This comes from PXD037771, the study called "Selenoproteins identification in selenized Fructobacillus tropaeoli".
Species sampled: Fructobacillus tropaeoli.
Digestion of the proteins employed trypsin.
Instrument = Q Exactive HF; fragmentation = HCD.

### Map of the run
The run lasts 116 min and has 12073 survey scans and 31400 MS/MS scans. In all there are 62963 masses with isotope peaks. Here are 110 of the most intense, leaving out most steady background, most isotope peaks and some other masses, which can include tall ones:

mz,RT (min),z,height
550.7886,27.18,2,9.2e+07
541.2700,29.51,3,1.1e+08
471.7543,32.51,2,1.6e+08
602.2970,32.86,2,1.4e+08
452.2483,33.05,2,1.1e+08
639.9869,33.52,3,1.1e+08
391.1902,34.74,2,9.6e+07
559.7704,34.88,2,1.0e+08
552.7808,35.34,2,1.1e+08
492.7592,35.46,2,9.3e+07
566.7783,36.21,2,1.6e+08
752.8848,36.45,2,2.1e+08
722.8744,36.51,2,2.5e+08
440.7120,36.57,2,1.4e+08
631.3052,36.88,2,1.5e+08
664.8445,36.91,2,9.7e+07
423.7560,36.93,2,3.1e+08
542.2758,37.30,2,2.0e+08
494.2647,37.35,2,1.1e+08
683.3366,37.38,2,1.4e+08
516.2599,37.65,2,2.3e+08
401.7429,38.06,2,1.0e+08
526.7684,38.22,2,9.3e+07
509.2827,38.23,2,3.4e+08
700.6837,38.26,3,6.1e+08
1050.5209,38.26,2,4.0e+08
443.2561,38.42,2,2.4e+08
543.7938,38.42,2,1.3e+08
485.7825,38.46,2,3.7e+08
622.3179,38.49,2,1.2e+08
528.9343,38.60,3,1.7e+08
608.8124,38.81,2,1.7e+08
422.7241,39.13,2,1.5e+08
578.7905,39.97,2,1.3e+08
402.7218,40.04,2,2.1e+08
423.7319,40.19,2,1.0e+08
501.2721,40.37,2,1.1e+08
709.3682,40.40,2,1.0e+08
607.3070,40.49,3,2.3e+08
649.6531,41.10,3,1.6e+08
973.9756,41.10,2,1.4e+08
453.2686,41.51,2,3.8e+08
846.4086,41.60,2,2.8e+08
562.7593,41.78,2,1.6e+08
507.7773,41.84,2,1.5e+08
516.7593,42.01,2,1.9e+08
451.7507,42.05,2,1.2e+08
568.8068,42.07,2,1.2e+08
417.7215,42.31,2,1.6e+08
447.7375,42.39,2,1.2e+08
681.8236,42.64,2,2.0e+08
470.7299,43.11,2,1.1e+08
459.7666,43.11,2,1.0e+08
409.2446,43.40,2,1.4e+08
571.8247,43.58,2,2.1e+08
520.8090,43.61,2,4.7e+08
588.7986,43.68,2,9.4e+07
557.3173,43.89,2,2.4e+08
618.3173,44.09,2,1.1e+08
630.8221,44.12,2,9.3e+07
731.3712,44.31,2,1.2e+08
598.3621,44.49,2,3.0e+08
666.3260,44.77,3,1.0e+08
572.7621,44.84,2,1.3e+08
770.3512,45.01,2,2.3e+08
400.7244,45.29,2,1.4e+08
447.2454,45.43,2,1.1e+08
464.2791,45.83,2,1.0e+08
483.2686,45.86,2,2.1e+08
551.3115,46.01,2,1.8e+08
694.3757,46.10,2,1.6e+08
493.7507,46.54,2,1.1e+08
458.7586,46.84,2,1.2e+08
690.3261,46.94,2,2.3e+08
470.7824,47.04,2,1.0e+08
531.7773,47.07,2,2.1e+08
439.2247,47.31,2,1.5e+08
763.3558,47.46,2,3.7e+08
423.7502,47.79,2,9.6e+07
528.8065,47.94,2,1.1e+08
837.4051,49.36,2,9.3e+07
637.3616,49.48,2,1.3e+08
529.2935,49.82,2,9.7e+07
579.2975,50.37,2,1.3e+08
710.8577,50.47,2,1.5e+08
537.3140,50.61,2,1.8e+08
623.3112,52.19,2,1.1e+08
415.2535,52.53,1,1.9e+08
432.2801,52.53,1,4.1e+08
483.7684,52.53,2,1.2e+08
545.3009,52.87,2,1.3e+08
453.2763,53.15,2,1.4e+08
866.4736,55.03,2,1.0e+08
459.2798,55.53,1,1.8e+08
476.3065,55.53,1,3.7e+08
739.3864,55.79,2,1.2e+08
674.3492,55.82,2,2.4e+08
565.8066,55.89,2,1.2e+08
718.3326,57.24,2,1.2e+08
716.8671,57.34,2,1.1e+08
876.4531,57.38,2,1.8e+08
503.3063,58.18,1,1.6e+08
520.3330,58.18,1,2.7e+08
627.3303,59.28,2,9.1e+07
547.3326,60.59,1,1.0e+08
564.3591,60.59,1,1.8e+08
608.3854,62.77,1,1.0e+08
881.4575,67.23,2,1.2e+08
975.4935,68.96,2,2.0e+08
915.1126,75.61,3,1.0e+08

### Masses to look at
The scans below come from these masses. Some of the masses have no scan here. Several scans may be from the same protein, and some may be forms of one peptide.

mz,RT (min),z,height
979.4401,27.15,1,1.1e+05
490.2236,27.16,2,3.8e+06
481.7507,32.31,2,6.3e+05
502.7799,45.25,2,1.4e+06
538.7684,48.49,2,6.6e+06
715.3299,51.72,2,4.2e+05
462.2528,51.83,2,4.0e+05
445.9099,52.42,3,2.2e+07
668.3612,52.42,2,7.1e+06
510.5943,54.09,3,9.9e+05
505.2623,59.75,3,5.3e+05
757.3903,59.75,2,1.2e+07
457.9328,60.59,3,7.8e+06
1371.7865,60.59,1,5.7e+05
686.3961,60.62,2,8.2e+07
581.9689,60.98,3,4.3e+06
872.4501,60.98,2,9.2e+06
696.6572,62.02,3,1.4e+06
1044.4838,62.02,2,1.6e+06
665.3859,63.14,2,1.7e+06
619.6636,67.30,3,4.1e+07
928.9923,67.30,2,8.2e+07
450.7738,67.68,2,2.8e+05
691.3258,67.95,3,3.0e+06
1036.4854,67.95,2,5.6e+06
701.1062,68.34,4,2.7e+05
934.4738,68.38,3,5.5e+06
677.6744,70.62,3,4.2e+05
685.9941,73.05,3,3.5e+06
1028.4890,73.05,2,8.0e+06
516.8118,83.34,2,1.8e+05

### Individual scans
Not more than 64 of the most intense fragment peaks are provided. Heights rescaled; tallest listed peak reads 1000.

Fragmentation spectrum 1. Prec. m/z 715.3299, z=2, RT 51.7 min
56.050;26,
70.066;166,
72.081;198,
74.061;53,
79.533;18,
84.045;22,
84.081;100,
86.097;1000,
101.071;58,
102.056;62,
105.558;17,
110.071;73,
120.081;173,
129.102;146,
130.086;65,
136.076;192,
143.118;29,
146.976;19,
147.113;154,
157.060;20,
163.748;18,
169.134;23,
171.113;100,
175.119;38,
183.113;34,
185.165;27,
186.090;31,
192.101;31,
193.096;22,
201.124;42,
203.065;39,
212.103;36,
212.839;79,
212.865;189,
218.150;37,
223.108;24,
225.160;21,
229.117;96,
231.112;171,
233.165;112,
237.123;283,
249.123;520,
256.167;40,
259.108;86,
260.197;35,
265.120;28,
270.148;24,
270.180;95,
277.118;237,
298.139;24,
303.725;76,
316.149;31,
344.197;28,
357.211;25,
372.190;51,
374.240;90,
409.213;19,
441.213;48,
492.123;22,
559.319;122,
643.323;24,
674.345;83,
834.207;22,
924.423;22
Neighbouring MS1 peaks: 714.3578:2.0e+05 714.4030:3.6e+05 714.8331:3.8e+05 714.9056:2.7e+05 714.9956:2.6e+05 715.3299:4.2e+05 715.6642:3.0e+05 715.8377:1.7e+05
Putative peptide: no reliable match

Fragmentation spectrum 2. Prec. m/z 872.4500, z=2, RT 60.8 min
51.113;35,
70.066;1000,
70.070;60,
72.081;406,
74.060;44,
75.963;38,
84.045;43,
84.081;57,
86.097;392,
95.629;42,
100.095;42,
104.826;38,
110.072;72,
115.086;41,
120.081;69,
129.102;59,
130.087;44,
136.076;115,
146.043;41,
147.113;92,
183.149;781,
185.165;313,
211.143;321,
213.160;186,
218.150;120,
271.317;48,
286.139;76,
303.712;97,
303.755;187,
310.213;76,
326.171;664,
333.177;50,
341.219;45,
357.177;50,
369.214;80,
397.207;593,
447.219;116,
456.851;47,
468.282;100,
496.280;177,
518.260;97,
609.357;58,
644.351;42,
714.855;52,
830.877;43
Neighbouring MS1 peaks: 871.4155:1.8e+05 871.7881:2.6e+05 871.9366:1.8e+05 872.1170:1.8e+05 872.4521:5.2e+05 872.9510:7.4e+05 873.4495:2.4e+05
Putative peptide: VLPIDAVAADNFANDAK
Probability: 90%
Protein: Phosphoglycerate kinase (pgk, A0A3F3H4C0)
Fragment annotation:
70.066,imm(P)
72.081,imm(V)
84.081,imm(K-NH3)
86.097,imm(L/I)
120.081,imm(F)
129.102,y1-H2O
130.087,y1-NH3
147.113,y1
183.149,internal LP-CO
185.165,a2
211.143,internal LP
213.160,b2
218.150,y2
286.139,internal DAV
310.213,b3
326.171,internal PID
333.177,y3
357.177,internal DAVA
397.207,internal PIDA
447.219,y4
496.280,internal PIDAV
518.260,y5
609.357,b6

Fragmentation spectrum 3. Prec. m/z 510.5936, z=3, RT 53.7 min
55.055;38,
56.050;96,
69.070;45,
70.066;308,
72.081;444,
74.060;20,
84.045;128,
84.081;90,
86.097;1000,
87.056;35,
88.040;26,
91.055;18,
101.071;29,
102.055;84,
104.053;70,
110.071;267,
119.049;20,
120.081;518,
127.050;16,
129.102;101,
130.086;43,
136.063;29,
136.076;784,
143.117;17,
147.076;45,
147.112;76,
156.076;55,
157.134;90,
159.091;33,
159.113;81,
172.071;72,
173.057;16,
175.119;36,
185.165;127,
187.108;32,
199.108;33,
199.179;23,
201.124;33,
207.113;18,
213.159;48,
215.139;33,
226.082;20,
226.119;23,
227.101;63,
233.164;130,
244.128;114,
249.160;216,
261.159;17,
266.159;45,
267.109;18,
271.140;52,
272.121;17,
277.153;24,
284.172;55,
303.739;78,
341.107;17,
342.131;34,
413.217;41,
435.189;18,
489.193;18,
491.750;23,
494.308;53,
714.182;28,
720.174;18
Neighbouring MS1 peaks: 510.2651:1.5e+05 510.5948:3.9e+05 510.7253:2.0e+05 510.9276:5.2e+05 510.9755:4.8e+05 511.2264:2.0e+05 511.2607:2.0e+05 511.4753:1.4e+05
Putative peptide: VIIGGGM[Oxidation]AYTFDAAK
Probability: 55%
Protein: Phosphoglycerate kinase (pgk, A0A3F3H4C0), if the peptide is right
Fragment annotation:
72.081,imm(V)
74.060,y1++
84.081,imm(K-NH3)
86.097,imm(L/I)
88.040,imm(D)
104.053,imm(M)
120.081,imm(F)
129.102,y1-H2O
130.086,y1-NH3
136.076,imm(Y)
147.112,y1
172.071,internal GGG
185.165,a2
201.124,y2-NH3
213.159,b2
435.189,internal TFDA

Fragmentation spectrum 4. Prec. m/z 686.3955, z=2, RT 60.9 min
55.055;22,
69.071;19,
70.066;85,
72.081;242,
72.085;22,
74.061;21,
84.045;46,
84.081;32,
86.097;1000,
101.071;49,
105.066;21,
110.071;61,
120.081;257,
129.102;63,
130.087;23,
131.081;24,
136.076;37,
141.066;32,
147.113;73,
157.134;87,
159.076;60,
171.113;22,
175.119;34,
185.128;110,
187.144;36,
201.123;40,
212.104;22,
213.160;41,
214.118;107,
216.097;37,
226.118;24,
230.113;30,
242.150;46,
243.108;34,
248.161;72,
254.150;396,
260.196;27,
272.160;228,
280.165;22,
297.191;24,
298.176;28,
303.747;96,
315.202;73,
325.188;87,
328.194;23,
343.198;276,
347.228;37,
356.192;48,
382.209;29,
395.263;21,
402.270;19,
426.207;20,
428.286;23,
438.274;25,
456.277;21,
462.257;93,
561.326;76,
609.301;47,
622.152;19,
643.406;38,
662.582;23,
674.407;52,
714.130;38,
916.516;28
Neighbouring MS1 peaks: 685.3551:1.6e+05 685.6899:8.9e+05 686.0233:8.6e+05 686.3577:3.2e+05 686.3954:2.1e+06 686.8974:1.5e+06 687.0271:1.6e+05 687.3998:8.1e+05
Putative peptide: GTLAIGNALVDVTK
Probability: 99%
Protein: Phosphoglycerate kinase (pgk, A0A3F3H4C0)
Fragment annotation:
72.081,imm(V)
74.061,imm(T)
84.081,imm(K-NH3)
86.097,imm(L/I)
129.102,y1-H2O
130.087,y1-NH3
131.081,a2
141.066,b2-H2O
147.113,y1
157.134,internal LA-CO
159.076,b2
171.113,internal IG
185.128,internal LA
201.123,internal VT
213.160,internal LV
242.150,internal AIG
243.108,internal GNA
248.161,y2
254.150,b3-H2O
272.160,b3
315.202,a4
325.188,b4-H2O
343.198,b4
347.228,y3
356.192,internal AIGN
428.286,a5
438.274,b5-H2O
456.277,b5
462.257,y4
561.326,y5
674.407,y6
916.516,y9

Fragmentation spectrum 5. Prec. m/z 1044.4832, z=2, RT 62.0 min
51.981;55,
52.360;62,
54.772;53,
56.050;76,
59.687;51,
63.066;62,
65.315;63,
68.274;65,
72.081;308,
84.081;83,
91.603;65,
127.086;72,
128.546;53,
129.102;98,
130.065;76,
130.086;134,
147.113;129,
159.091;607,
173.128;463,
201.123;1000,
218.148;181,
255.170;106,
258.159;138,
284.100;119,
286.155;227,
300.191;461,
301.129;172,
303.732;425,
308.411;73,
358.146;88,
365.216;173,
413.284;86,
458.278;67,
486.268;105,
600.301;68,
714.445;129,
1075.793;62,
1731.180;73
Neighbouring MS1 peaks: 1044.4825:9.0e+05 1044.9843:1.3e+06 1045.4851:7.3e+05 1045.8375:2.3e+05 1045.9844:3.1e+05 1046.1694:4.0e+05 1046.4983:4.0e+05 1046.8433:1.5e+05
Putative peptide: TVVWNGPM[Oxidation]GVFEM[Oxidation]ENFAK
Probability: 90%
Protein: Phosphoglycerate kinase (pgk, A0A3F3H4C0)
Fragment annotation:
72.081,imm(V)
84.081,imm(K-NH3)
129.102,y1-H2O
130.086,y1-NH3
147.113,y1
159.091,imm(W)
173.128,a2
201.123,b2
218.148,y2
258.159,internal VW-CO
286.155,internal VW
300.191,b3
301.129,internal WN
365.216,y3
486.268,b4

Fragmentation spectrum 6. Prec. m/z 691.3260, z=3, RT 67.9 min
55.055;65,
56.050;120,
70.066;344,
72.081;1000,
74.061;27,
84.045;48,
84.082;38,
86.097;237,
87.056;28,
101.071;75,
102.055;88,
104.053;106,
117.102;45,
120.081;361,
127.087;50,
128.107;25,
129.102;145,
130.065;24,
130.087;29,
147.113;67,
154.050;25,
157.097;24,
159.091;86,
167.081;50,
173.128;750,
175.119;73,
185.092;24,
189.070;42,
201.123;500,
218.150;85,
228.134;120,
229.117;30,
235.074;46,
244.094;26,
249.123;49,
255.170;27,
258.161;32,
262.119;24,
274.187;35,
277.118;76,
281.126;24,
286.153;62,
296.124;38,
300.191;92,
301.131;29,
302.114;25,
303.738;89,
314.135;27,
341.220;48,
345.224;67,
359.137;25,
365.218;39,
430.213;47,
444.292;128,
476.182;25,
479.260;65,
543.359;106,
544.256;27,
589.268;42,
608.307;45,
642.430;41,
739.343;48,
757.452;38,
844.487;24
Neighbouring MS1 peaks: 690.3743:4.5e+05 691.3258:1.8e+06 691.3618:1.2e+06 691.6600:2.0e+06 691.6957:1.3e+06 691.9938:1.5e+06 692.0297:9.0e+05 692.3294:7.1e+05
Against scan 5, this peptide measures about 16.00 Da lighter. Recurring here: that scan's b2, b3, y1, y2 and y3.
Putative peptide: TVVWNGPM[Oxidation]GVFEMENFAK
Probability: 85%
Protein: Phosphoglycerate kinase (pgk, A0A3F3H4C0)
Fragment annotation:
70.066,imm(P)
72.081,imm(V)
74.061,y1++
84.045,imm(E-H2O)
84.082,imm(K-NH3)
87.056,imm(N)
102.055,imm(E)
104.053,imm(M)
120.081,imm(F)
129.102,y1-H2O
130.087,y1-NH3
147.113,y1
157.097,internal GV
159.091,imm(W)
173.128,a2
201.123,b2
218.150,y2
244.094,internal EN
249.123,internal FE-CO
258.161,internal VW-CO
262.119,internal NF
277.118,internal FE
286.153,internal VW
300.191,b3
301.131,internal WN
302.114,internal GPM[Oxidation]
359.137,internal GPM[Oxidation]G
365.218,y3
479.260,y4
608.307,y5
739.343,y6

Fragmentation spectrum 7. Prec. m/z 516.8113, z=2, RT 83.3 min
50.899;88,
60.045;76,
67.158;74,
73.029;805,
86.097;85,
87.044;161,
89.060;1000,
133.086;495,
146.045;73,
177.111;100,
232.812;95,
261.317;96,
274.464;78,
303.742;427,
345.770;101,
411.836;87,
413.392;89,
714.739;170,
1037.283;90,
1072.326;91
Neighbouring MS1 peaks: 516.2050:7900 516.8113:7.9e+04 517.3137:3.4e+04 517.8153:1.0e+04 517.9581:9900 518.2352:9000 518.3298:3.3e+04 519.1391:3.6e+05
Putative peptide: no reliable match

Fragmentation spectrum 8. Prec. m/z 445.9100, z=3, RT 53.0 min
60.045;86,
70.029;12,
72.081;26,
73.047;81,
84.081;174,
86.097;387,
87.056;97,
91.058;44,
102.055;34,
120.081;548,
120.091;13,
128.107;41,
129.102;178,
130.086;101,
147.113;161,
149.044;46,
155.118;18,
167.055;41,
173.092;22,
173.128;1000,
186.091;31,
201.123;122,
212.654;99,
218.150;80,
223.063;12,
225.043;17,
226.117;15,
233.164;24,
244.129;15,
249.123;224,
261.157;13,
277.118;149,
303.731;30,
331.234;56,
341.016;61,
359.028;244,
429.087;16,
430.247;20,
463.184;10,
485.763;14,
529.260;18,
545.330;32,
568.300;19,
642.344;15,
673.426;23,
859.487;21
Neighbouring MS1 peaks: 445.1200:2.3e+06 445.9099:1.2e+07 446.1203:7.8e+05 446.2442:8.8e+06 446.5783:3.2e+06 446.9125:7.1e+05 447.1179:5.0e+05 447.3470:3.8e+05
Putative peptide: SLFEADKVDLAK
Probability: 99%
Protein: Phosphoglycerate kinase (pgk, A0A3F3H4C0)
Fragment annotation:
60.045,a1
72.081,imm(V)
84.081,imm(K-NH3)
86.097,imm(L/I)
102.055,imm(E)
120.081,imm(F)
129.102,y1-H2O
130.086,y1-NH3
147.113,y1
173.128,a2
201.123,b2
218.150,y2
233.164,internal LF-CO
244.129,internal DK
249.123,internal FE-CO
261.157,internal LF
277.118,internal FE
331.234,y3
430.247,y8++
463.184,internal FEAD
485.763,y9-H2O++
545.330,y5
568.300,y10++
673.426,y6
859.487,y8

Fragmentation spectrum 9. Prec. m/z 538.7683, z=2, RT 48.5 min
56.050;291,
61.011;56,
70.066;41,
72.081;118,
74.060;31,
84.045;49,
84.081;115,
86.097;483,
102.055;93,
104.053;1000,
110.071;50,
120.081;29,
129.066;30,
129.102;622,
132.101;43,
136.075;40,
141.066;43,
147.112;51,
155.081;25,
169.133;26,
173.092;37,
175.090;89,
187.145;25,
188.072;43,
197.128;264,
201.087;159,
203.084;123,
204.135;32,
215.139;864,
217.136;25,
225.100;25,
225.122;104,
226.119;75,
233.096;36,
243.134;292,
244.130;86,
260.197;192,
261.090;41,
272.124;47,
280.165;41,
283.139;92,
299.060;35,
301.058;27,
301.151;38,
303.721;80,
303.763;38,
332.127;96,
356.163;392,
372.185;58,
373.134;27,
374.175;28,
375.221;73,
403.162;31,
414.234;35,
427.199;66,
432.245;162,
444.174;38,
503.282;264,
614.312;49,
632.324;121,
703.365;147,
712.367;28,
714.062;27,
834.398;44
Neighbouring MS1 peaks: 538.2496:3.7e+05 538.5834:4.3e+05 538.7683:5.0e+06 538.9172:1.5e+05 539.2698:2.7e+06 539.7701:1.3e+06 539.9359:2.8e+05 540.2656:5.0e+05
Putative peptide: ELMAEAGDKL
Probability: 99%
Protein: Phosphoglycerate kinase (pgk, A0A3F3H4C0)
Fragment annotation:
84.045,imm(E-H2O)
84.081,imm(K-NH3)
86.097,imm(L/I)
102.055,a1
104.053,imm(M)
129.066,internal AG
132.101,y1
173.092,internal AE-CO
175.090,internal MA-CO
201.087,internal AE
203.084,internal MA
215.139,a2
225.122,b2-H2O
243.134,b2
244.130,internal DK
260.197,y2
272.124,internal AEA
301.151,internal GDK
332.127,internal MAE
356.163,b3-H2O
372.185,internal AGDK
373.134,internal EAGD
374.175,b3
375.221,y3
403.162,internal MAEA
414.234,y4-H2O
427.199,b4-H2O
432.245,y4
503.282,y5
614.312,y6-H2O
632.324,y6
703.365,y7
834.398,y8

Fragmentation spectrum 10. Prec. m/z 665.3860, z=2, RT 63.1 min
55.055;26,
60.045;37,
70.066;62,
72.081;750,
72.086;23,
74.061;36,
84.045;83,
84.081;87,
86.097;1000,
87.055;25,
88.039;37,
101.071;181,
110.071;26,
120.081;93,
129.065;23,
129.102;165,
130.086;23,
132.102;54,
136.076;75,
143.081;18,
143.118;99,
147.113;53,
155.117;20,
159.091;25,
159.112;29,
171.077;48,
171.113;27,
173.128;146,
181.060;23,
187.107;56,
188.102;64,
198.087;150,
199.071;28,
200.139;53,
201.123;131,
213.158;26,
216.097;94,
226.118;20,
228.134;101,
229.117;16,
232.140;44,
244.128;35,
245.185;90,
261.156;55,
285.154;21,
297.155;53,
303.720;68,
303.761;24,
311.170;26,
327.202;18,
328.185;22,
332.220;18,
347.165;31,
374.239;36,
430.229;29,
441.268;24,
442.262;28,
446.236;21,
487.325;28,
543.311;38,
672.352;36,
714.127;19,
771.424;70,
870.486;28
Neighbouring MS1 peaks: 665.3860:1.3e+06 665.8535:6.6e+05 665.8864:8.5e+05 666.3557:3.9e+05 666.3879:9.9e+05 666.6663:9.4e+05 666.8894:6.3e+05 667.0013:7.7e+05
Putative peptide: VSDKIEVVQSLL
Probability: 95%
Protein: Phosphoglycerate kinase (pgk, A0A3F3H4C0)
Fragment annotation:
60.045,imm(S)
72.081,imm(V)
84.045,imm(E-H2O)
84.081,imm(K-NH3)
86.097,imm(L/I)
88.039,imm(D)
101.071,imm(Q)
132.102,y1
159.112,a2
173.128,internal SL-CO
187.107,b2
188.102,internal QS-CO
198.087,internal QS-H2O
200.139,internal VQ-CO
201.123,internal SL
216.097,internal QS
228.134,internal VQ
229.117,internal EV
244.128,internal DK
245.185,y2
327.202,internal VVQ
328.185,internal EVV
332.220,y3
430.229,b4
441.268,internal IEVV
442.262,y4-H2O
543.311,b5
672.352,b6
771.424,b7
870.486,b8

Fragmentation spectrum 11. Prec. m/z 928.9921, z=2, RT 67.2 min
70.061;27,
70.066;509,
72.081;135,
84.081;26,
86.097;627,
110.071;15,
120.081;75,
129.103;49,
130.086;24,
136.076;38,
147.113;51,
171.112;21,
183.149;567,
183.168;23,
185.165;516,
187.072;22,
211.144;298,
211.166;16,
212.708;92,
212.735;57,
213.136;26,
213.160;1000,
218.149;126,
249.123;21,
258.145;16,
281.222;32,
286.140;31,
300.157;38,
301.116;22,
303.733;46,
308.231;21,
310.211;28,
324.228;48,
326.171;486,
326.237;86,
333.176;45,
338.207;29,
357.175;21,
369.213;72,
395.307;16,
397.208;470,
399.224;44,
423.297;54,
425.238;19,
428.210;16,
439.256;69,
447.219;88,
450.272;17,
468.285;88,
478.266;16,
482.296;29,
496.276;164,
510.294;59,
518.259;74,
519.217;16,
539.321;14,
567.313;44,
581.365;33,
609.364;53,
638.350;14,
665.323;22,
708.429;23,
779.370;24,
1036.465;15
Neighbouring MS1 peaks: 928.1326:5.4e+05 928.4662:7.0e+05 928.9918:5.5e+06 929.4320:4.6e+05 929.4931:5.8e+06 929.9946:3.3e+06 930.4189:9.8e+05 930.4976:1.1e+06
Relative to scan 2, the neutral mass is about 113.08 Da heavier. Shared peaks include that scan's y1, y2, y3, y4 and y5. Shifted by that mass: scan 2's b3 to 423.297 (b4 here).
Putative peptide: LVLPIDAVAADNFANDAK
Probability: 99%
Protein: Phosphoglycerate kinase (pgk, A0A3F3H4C0)
Fragment annotation:
70.066,imm(P)
72.081,imm(V)
84.081,imm(K-NH3)
86.097,imm(L/I)
120.081,imm(F)
129.103,y1-H2O
130.086,y1-NH3
147.113,y1
171.112,internal AV
183.149,internal LP-CO
185.165,a2
187.072,internal DA
211.144,internal LP
213.160,b2
218.149,y2
286.140,internal DAV
300.157,internal IDA
301.116,internal ADN
308.231,b3-H2O
310.211,internal VLP
324.228,internal LPI
326.171,internal PID
333.176,y3
357.175,internal DAVA
397.208,internal PIDA
399.224,internal IDAV
423.297,b4
439.256,internal LPID
447.219,y4
496.276,internal PIDAV
518.259,y5
567.313,internal PIDAVA
665.323,y6
779.370,y7
1036.465,y10

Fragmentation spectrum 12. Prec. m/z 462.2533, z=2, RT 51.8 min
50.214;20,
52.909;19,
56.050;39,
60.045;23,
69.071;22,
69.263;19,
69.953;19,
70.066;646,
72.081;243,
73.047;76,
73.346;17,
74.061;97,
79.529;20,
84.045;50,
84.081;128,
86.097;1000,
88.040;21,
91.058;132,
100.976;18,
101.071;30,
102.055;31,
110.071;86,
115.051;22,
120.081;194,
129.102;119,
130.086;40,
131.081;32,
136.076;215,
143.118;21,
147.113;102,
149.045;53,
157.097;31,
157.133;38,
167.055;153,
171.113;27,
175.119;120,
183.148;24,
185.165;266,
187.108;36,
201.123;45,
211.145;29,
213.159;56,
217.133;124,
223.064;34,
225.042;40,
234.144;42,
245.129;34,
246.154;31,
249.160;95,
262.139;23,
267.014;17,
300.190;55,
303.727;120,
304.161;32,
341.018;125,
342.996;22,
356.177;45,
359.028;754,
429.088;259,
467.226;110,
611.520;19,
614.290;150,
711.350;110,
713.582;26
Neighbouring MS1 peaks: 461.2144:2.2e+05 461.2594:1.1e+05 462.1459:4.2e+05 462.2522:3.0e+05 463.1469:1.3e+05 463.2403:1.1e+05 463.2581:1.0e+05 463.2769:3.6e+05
Putative peptide: LVPFYER
Probability: 95%
Protein: Predicted N-acetyltransferase YhbS (YhbS) (FTRO_0041830, A0A3F3HF84)
Fragment annotation:
70.066,imm(P)
72.081,imm(V)
84.045,imm(E-H2O)
86.097,imm(L/I)
102.055,imm(E)
120.081,imm(F)
136.076,imm(Y)
175.119,y1
185.165,a2
213.159,b2
217.133,internal PF-CO
245.129,internal PF
304.161,y2
356.177,y5++
467.226,y3
614.290,y4
711.350,y5

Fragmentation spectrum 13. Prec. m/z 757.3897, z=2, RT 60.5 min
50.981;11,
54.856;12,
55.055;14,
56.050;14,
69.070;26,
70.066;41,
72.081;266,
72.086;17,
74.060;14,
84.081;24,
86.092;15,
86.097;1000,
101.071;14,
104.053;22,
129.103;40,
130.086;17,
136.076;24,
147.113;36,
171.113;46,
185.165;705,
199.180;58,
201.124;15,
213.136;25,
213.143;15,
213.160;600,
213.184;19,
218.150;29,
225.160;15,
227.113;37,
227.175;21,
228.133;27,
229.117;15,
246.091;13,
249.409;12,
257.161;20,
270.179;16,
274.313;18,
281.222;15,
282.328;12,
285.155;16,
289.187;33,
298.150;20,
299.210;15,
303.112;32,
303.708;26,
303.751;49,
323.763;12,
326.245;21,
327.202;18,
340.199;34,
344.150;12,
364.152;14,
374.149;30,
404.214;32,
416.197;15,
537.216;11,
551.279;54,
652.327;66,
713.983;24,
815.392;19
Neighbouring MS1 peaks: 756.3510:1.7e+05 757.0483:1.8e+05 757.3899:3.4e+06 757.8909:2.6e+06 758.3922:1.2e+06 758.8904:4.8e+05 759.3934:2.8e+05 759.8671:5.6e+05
Putative peptide: VIIGGGMAYTFDAAK
Probability: 99%
Protein: Phosphoglycerate kinase (pgk, A0A3F3H4C0)
Fragment annotation:
72.081,imm(V)
74.060,imm(T)
84.081,imm(K-NH3)
86.097,imm(L/I)
104.053,imm(M)
129.103,y1-H2O
130.086,y1-NH3
136.076,imm(Y)
147.113,y1
171.113,internal IG
185.165,a2
199.180,internal II-CO
201.124,y2-NH3
213.160,b2
218.150,y2
227.175,internal II
228.133,internal IGG
246.091,internal GGM
285.155,internal IGGG
289.187,y3
303.112,internal GGGM
326.245,b3
364.152,internal TFD
404.214,y4
551.279,y5
652.327,y6
815.392,y7

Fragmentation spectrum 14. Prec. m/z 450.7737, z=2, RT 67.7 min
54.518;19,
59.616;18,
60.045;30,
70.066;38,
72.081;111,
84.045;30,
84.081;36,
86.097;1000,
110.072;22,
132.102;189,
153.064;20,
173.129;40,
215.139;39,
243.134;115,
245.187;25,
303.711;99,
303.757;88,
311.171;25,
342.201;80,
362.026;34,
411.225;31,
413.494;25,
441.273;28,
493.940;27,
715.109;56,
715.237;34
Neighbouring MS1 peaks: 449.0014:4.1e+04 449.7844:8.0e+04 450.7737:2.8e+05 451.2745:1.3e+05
Against scan 10, the neutral mass is about 429.22 Da lighter. The peaks in common include that scan's y1 and y2. Shifted by that mass: that scan's b6 to 243.134 (b2 here), b7 to 342.201 (b3 here).
Putative peptide: IEVVQSLL
Probability: 98%
Protein: Phosphoglycerate kinase (pgk, A0A3F3H4C0)
Fragment annotation:
60.045,imm(S)
72.081,imm(V)
84.045,imm(E-H2O)
86.097,imm(L/I)
132.102,y1
215.139,a2
243.134,b2
245.187,y2
342.201,b3
441.273,b4

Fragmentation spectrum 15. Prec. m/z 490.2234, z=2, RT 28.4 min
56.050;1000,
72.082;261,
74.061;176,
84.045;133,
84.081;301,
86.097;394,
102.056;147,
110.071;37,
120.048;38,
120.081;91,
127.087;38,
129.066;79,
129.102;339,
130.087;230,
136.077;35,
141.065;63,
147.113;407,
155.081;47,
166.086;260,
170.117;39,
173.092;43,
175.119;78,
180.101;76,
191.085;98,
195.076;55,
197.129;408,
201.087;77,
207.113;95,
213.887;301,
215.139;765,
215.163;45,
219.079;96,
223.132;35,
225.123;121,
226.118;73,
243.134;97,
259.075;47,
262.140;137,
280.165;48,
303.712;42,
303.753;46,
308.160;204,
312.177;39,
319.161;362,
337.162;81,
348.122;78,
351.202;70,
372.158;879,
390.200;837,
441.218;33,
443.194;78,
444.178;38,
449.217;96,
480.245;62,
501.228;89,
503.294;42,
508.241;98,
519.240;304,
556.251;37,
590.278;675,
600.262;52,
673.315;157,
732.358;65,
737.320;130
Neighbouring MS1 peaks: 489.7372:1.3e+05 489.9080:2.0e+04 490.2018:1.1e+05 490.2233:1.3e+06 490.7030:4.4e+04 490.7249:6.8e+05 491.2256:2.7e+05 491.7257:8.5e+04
Putative peptide: ELM[Oxidation]AEAGDK
Probability: 99%
Protein: Phosphoglycerate kinase (pgk, A0A3F3H4C0)
Fragment annotation:
84.045,imm(E-H2O)
84.081,imm(K-NH3)
86.097,imm(L/I)
102.056,a1
129.066,internal AG
129.102,y1-H2O
130.087,y1-NH3
147.113,y1
173.092,internal AE-CO
191.085,internal M[Oxidation]A-CO
201.087,internal AE
215.139,a2
219.079,internal M[Oxidation]A
225.123,b2-H2O
243.134,b2
262.140,y2
319.161,y3
348.122,internal M[Oxidation]AE
372.158,b3-H2O
390.200,y4
443.194,b4-H2O
501.228,y5-H2O
519.240,y5
590.278,y6
673.315,y7-CH4SO
737.320,y7

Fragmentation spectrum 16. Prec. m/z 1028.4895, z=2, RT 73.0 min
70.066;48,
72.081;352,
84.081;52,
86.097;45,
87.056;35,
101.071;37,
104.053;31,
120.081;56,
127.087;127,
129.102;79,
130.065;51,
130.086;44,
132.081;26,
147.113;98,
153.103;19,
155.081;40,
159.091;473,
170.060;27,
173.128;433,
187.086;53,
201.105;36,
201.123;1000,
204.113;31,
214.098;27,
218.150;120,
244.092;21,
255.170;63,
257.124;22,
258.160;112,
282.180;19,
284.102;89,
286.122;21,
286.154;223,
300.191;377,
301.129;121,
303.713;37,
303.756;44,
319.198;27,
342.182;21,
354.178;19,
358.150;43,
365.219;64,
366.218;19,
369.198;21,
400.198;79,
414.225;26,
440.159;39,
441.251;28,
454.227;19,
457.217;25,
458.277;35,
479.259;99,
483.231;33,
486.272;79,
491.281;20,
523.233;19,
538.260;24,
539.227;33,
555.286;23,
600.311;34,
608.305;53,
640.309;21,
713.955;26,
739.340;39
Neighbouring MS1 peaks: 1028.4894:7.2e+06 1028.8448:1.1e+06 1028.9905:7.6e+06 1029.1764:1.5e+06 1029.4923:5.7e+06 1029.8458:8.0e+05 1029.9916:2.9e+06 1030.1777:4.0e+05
Relative to scan 6, the neutral mass is about 15.99 Da lighter. The peaks in common include scan 6's b2, b3, y1, y2, y3, y4, y5 and y6.
Putative peptide: TVVWNGPMGVFEMENFAK
Probability: 99%
Protein: Phosphoglycerate kinase (pgk, A0A3F3H4C0)
Fragment annotation:
70.066,imm(P)
72.081,imm(V)
84.081,imm(K-NH3)
87.056,imm(N)
104.053,imm(M)
120.081,imm(F)
127.087,internal GP-CO
129.102,y1-H2O
130.086,y1-NH3
147.113,y1
155.081,internal GP
159.091,imm(W)
173.128,a2
201.123,b2
218.150,y2
244.092,internal EN
258.160,internal VW-CO
282.180,b3-H2O
286.122,internal GPM
286.154,internal VW
300.191,b3
301.129,internal WN
358.150,internal WNG
365.219,y3
400.198,internal VWN
457.217,internal VWNG
458.277,a4
479.259,y4
486.272,b4
600.311,b5
608.305,y5
640.309,b6-NH3
739.340,y6

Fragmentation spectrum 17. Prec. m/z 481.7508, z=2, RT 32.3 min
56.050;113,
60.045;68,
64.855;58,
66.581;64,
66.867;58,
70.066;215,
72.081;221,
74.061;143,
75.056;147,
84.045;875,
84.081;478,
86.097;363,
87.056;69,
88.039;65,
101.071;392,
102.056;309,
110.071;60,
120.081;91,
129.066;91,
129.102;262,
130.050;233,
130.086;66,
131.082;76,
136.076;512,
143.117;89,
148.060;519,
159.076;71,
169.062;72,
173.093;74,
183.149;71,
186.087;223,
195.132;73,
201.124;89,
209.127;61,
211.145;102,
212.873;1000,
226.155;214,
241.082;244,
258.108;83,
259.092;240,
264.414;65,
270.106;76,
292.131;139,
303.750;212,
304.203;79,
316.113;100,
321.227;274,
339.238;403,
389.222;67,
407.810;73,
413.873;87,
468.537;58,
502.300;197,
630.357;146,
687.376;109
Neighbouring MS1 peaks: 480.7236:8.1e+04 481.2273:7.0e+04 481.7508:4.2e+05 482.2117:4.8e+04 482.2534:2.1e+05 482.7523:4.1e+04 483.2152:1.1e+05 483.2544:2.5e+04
Putative peptide: KPIYQGQE
Probability: 99%
Protein: tRNA(Met) cytidine acetate ligase (tmcAL, A0ABN9YTZ1)
Fragment annotation:
70.066,imm(P)
84.045,imm(E-H2O)
84.081,imm(K-NH3)
86.097,imm(L/I)
101.071,imm(Q)
102.056,imm(E)
130.050,y1-H2O
136.076,imm(Y)
148.060,y1
209.127,b2-NH3
226.155,b2
258.108,y2-H2O
259.092,y2-NH3
316.113,y3-NH3
321.227,b3-H2O
339.238,b3
502.300,b4
630.357,b5
687.376,b6

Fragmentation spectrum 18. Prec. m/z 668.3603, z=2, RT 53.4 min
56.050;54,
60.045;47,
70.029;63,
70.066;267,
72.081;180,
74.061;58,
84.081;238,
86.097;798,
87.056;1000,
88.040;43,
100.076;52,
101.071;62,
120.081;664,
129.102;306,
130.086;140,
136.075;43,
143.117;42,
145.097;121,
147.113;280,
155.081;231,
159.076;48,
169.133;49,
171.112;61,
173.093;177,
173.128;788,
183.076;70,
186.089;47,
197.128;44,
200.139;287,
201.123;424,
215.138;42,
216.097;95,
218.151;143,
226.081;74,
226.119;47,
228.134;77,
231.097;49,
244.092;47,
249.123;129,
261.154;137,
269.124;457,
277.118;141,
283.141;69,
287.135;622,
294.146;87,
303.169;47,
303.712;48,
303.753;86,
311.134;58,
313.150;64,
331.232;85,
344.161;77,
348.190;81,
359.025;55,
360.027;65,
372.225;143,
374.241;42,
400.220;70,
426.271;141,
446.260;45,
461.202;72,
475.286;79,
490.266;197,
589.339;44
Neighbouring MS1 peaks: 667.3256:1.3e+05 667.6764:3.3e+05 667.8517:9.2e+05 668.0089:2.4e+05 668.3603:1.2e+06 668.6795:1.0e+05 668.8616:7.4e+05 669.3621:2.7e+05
Same neutral mass as scan 8, at another charge and at about the same time. Recurring here: that scan's b2, y1, y2 and y3.
Putative peptide: SLFEADKVDLAK
Probability: 99%
Protein: Phosphoglycerate kinase (pgk, A0A3F3H4C0)
Fragment annotation:
60.045,a1
72.081,imm(V)
84.081,imm(K-NH3)
86.097,imm(L/I)
88.040,imm(D)
120.081,imm(F)
129.102,y1-H2O
130.086,y1-NH3
147.113,y1
173.128,a2
200.139,y2-H2O
201.123,b2
218.151,y2
331.232,y3
348.190,b3
446.260,y4

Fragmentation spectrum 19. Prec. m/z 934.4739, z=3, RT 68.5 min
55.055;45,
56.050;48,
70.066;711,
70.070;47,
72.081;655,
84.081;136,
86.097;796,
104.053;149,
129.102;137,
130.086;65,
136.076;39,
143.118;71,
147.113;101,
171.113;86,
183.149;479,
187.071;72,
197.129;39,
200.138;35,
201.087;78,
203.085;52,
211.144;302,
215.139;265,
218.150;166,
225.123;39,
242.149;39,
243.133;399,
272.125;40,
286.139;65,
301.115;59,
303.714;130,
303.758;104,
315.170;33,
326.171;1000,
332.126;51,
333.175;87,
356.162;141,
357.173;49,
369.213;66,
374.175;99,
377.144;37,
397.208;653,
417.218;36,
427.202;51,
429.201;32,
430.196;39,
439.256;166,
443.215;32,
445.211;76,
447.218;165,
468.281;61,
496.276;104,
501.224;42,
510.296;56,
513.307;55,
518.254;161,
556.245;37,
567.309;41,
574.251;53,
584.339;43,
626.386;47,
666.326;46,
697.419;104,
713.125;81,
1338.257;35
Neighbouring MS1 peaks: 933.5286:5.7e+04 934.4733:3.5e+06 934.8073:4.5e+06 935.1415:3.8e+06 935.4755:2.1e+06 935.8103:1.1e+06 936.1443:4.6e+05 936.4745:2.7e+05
Compared with scan 11, this peptide measures about 944.43 Da heavier. Shared peaks include scan 11's y1, y2, y3, y4 and y5.
Putative peptide: ELMAEAGDKLVLPIDAVAADNFANDAK
Probability: 90%
Protein: Phosphoglycerate kinase (pgk, A0A3F3H4C0)
Fragment annotation:
70.066,imm(P)
72.081,imm(V)
84.081,imm(K-NH3)
86.097,imm(L/I)
104.053,imm(M)
129.102,y1-H2O
130.086,y1-NH3
143.118,internal AV-CO
147.113,y1
171.113,internal AV
183.149,internal LP-CO
187.071,internal DA
200.138,y2-H2O
201.087,internal AE
203.085,internal MA
211.144,internal LP
215.139,a2
218.150,y2
225.123,b2-H2O
242.149,internal AVA
243.133,b2
272.125,internal AEA
286.139,internal DAV
301.115,internal ADN
315.170,y3-H2O
326.171,internal PID
332.126,internal MAE
333.175,y3
356.162,b3-H2O
357.173,internal DAVA
374.175,b3
377.144,internal DNF
397.208,internal PIDA
417.218,a4
427.202,b4-H2O
429.201,y4-H2O
430.196,y4-NH3
439.256,internal LPID
445.211,b4
447.218,y4
496.276,internal PIDAV
501.224,y5-NH3
518.254,y5
556.245,b5-H2O
567.309,internal PIDAVA
574.251,b5

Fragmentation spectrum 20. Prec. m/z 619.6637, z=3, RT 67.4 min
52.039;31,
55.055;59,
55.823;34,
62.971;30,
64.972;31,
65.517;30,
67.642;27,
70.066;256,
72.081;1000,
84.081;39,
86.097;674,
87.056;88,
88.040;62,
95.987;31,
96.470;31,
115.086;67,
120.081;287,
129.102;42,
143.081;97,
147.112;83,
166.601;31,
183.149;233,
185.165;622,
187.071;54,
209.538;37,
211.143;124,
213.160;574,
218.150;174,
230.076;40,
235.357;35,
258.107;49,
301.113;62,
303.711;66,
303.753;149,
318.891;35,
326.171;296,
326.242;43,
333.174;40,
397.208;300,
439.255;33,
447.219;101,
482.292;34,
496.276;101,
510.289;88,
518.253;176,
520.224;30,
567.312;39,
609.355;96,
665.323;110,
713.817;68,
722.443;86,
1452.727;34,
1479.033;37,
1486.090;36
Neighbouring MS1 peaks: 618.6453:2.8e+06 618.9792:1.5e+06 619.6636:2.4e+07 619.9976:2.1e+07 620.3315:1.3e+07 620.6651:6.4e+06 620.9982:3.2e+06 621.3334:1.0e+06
The same neutral mass as scan 11, at another charge and at about the same time. Recurring here: scan 11's b2, y1, y2, y3, y4, y5 and y6.
Putative peptide: LVLPIDAVAADNFANDAK
Probability: 99%
Protein: Phosphoglycerate kinase (pgk, A0A3F3H4C0)
Fragment annotation:
70.066,imm(P)
72.081,imm(V)
84.081,imm(K-NH3)
86.097,imm(L/I)
87.056,imm(N)
88.040,imm(D)
115.086,internal AA-CO
120.081,imm(F)
129.102,y1-H2O
143.081,internal AA
147.112,y1
183.149,internal LP-CO
185.165,a2
187.071,internal DA
211.143,internal LP
213.160,b2
218.150,y2
230.076,internal DN
258.107,internal AAD
301.113,internal ADN
326.171,internal PID
326.242,b3
333.174,y3
397.208,internal PIDA
439.255,internal LPID
447.219,y4
496.276,internal PIDAV
518.253,y5
567.312,internal PIDAVA
665.323,y6
722.443,b7

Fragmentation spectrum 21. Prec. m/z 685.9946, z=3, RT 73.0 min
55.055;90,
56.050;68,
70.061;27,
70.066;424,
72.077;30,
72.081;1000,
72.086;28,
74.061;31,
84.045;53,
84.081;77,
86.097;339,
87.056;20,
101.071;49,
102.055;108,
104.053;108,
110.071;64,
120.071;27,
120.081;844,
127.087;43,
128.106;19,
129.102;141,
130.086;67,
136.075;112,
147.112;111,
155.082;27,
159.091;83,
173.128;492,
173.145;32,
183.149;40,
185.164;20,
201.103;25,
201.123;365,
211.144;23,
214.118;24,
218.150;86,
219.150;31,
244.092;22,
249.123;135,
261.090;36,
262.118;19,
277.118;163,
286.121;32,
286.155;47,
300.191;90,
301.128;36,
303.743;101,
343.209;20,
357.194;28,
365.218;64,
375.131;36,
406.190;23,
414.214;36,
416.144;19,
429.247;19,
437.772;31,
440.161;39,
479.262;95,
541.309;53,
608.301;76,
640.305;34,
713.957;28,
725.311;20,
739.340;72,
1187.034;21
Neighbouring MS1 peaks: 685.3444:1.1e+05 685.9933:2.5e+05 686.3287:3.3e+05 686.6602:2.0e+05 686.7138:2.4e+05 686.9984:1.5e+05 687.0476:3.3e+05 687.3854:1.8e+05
The same neutral mass as scan 16, in a different charge state and at about the same time. Recurring here: scan 16's b2, b3, y1, y2, y3, y4, y5 and y6.
Putative peptide: TVVWNGPMGVFEMENFAK
Probability: 90%
Protein: Phosphoglycerate kinase (pgk, A0A3F3H4C0)
Fragment annotation:
70.066,imm(P)
72.081,imm(V)
74.061,y1++
84.045,imm(E-H2O)
84.081,imm(K-NH3)
87.056,imm(N)
102.055,imm(E)
104.053,imm(M)
120.081,imm(F)
127.087,internal GP-CO
129.102,y1-H2O
130.086,y1-NH3
147.112,y1
155.082,internal GP
159.091,imm(W)
173.128,a2
201.123,b2
218.150,y2
244.092,internal EN
249.123,internal FE-CO
261.090,internal EM
262.118,internal NF
277.118,internal FE
286.121,internal GPM
286.155,internal VW
300.191,b3
301.128,internal WN
365.218,y3
375.131,internal MEN
479.262,y4
608.301,y5
640.305,b6-NH3
739.340,y6

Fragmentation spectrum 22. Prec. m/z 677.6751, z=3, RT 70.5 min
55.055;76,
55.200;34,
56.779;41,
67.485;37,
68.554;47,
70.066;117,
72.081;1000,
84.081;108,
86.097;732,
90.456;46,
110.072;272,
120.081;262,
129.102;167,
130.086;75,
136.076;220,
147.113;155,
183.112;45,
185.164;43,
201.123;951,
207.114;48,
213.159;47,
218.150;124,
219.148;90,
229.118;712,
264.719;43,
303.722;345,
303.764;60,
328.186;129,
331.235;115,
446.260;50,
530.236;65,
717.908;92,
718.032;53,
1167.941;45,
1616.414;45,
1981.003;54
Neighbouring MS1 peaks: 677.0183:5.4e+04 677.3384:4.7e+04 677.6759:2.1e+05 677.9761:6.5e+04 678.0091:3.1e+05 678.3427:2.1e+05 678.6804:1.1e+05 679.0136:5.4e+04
Putative peptide: DLVFGSEHPEVDFLDLAK
Probability: 90%
Protein: tRNA(Met) cytidine acetate ligase (tmcAL, A0ABN9YTZ1)
Fragment annotation:
70.066,imm(P)
72.081,imm(V)
84.081,imm(K-NH3)
86.097,imm(L/I)
110.072,imm(H)
120.081,imm(F)
129.102,y1-H2O
130.086,y1-NH3
147.113,y1
185.164,internal LV-CO
201.123,a2
213.159,internal LV
218.150,y2
229.118,b2
328.186,b3
331.235,y3
446.260,y4

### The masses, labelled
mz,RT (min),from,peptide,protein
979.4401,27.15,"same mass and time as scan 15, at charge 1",ELM[Oxidation]AEAGDK,pgk
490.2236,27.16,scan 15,ELM[Oxidation]AEAGDK,pgk
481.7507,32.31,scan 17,KPIYQGQE,tmcAL
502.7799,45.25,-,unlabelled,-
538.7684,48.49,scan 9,ELMAEAGDKL,pgk
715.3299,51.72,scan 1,unlabelled,-
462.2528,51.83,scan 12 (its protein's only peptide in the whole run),LVPFYER,Predicted N-acetyltransferase YhbS (YhbS) (A0A3F3HF84) (rests on one peptide)
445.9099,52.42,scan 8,SLFEADKVDLAK,pgk
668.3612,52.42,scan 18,SLFEADKVDLAK,pgk
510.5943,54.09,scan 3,VIIGGGM[Oxidation]AYTFDAAK (uncertain),"pgk, if the peptide is right"
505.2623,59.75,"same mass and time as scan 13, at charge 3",VIIGGGMAYTFDAAK,pgk
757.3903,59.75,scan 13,VIIGGGMAYTFDAAK,pgk
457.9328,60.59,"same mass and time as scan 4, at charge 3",GTLAIGNALVDVTK,pgk
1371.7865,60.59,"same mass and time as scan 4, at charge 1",GTLAIGNALVDVTK,pgk
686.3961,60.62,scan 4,GTLAIGNALVDVTK,pgk
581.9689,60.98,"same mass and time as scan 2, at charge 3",VLPIDAVAADNFANDAK,pgk
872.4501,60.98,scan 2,VLPIDAVAADNFANDAK,pgk
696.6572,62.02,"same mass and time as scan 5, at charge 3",TVVWNGPM[Oxidation]GVFEM[Oxidation]ENFAK,pgk
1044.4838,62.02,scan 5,TVVWNGPM[Oxidation]GVFEM[Oxidation]ENFAK,pgk
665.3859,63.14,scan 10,VSDKIEVVQSLL,pgk
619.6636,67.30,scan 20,LVLPIDAVAADNFANDAK,pgk
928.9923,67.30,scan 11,LVLPIDAVAADNFANDAK,pgk
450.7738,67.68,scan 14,IEVVQSLL,pgk
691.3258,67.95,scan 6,TVVWNGPM[Oxidation]GVFEMENFAK,pgk
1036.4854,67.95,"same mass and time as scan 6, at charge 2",TVVWNGPM[Oxidation]GVFEMENFAK,pgk
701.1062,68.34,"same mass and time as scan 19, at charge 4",ELMAEAGDKLVLPIDAVAADNFANDAK,pgk
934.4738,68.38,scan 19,ELMAEAGDKLVLPIDAVAADNFANDAK,pgk
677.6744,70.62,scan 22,DLVFGSEHPEVDFLDLAK,tmcAL
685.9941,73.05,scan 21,TVVWNGPMGVFEMENFAK,pgk
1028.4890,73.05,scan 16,TVVWNGPMGVFEMENFAK,pgk
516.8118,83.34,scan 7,unlabelled,-

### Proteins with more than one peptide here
- Scans 2, 4, 5, 6, 8, 9, 10, 11, 13, 14, 15, 16, 18, 19, 20 and 21: 11 peptides of Phosphoglycerate kinase (pgk, A0A3F3H4C0). These scans cover residues 209-220, 226-240, 247-285 and 321-352 of its 405 residues. Scan 3 may belong here too.
- Scans 17 and 22: 2 peptides of tRNA(Met) cytidine acetate ligase (tmcAL, A0ABN9YTZ1). These scans cover residues 97-114 and 386-393 of its 393 residues.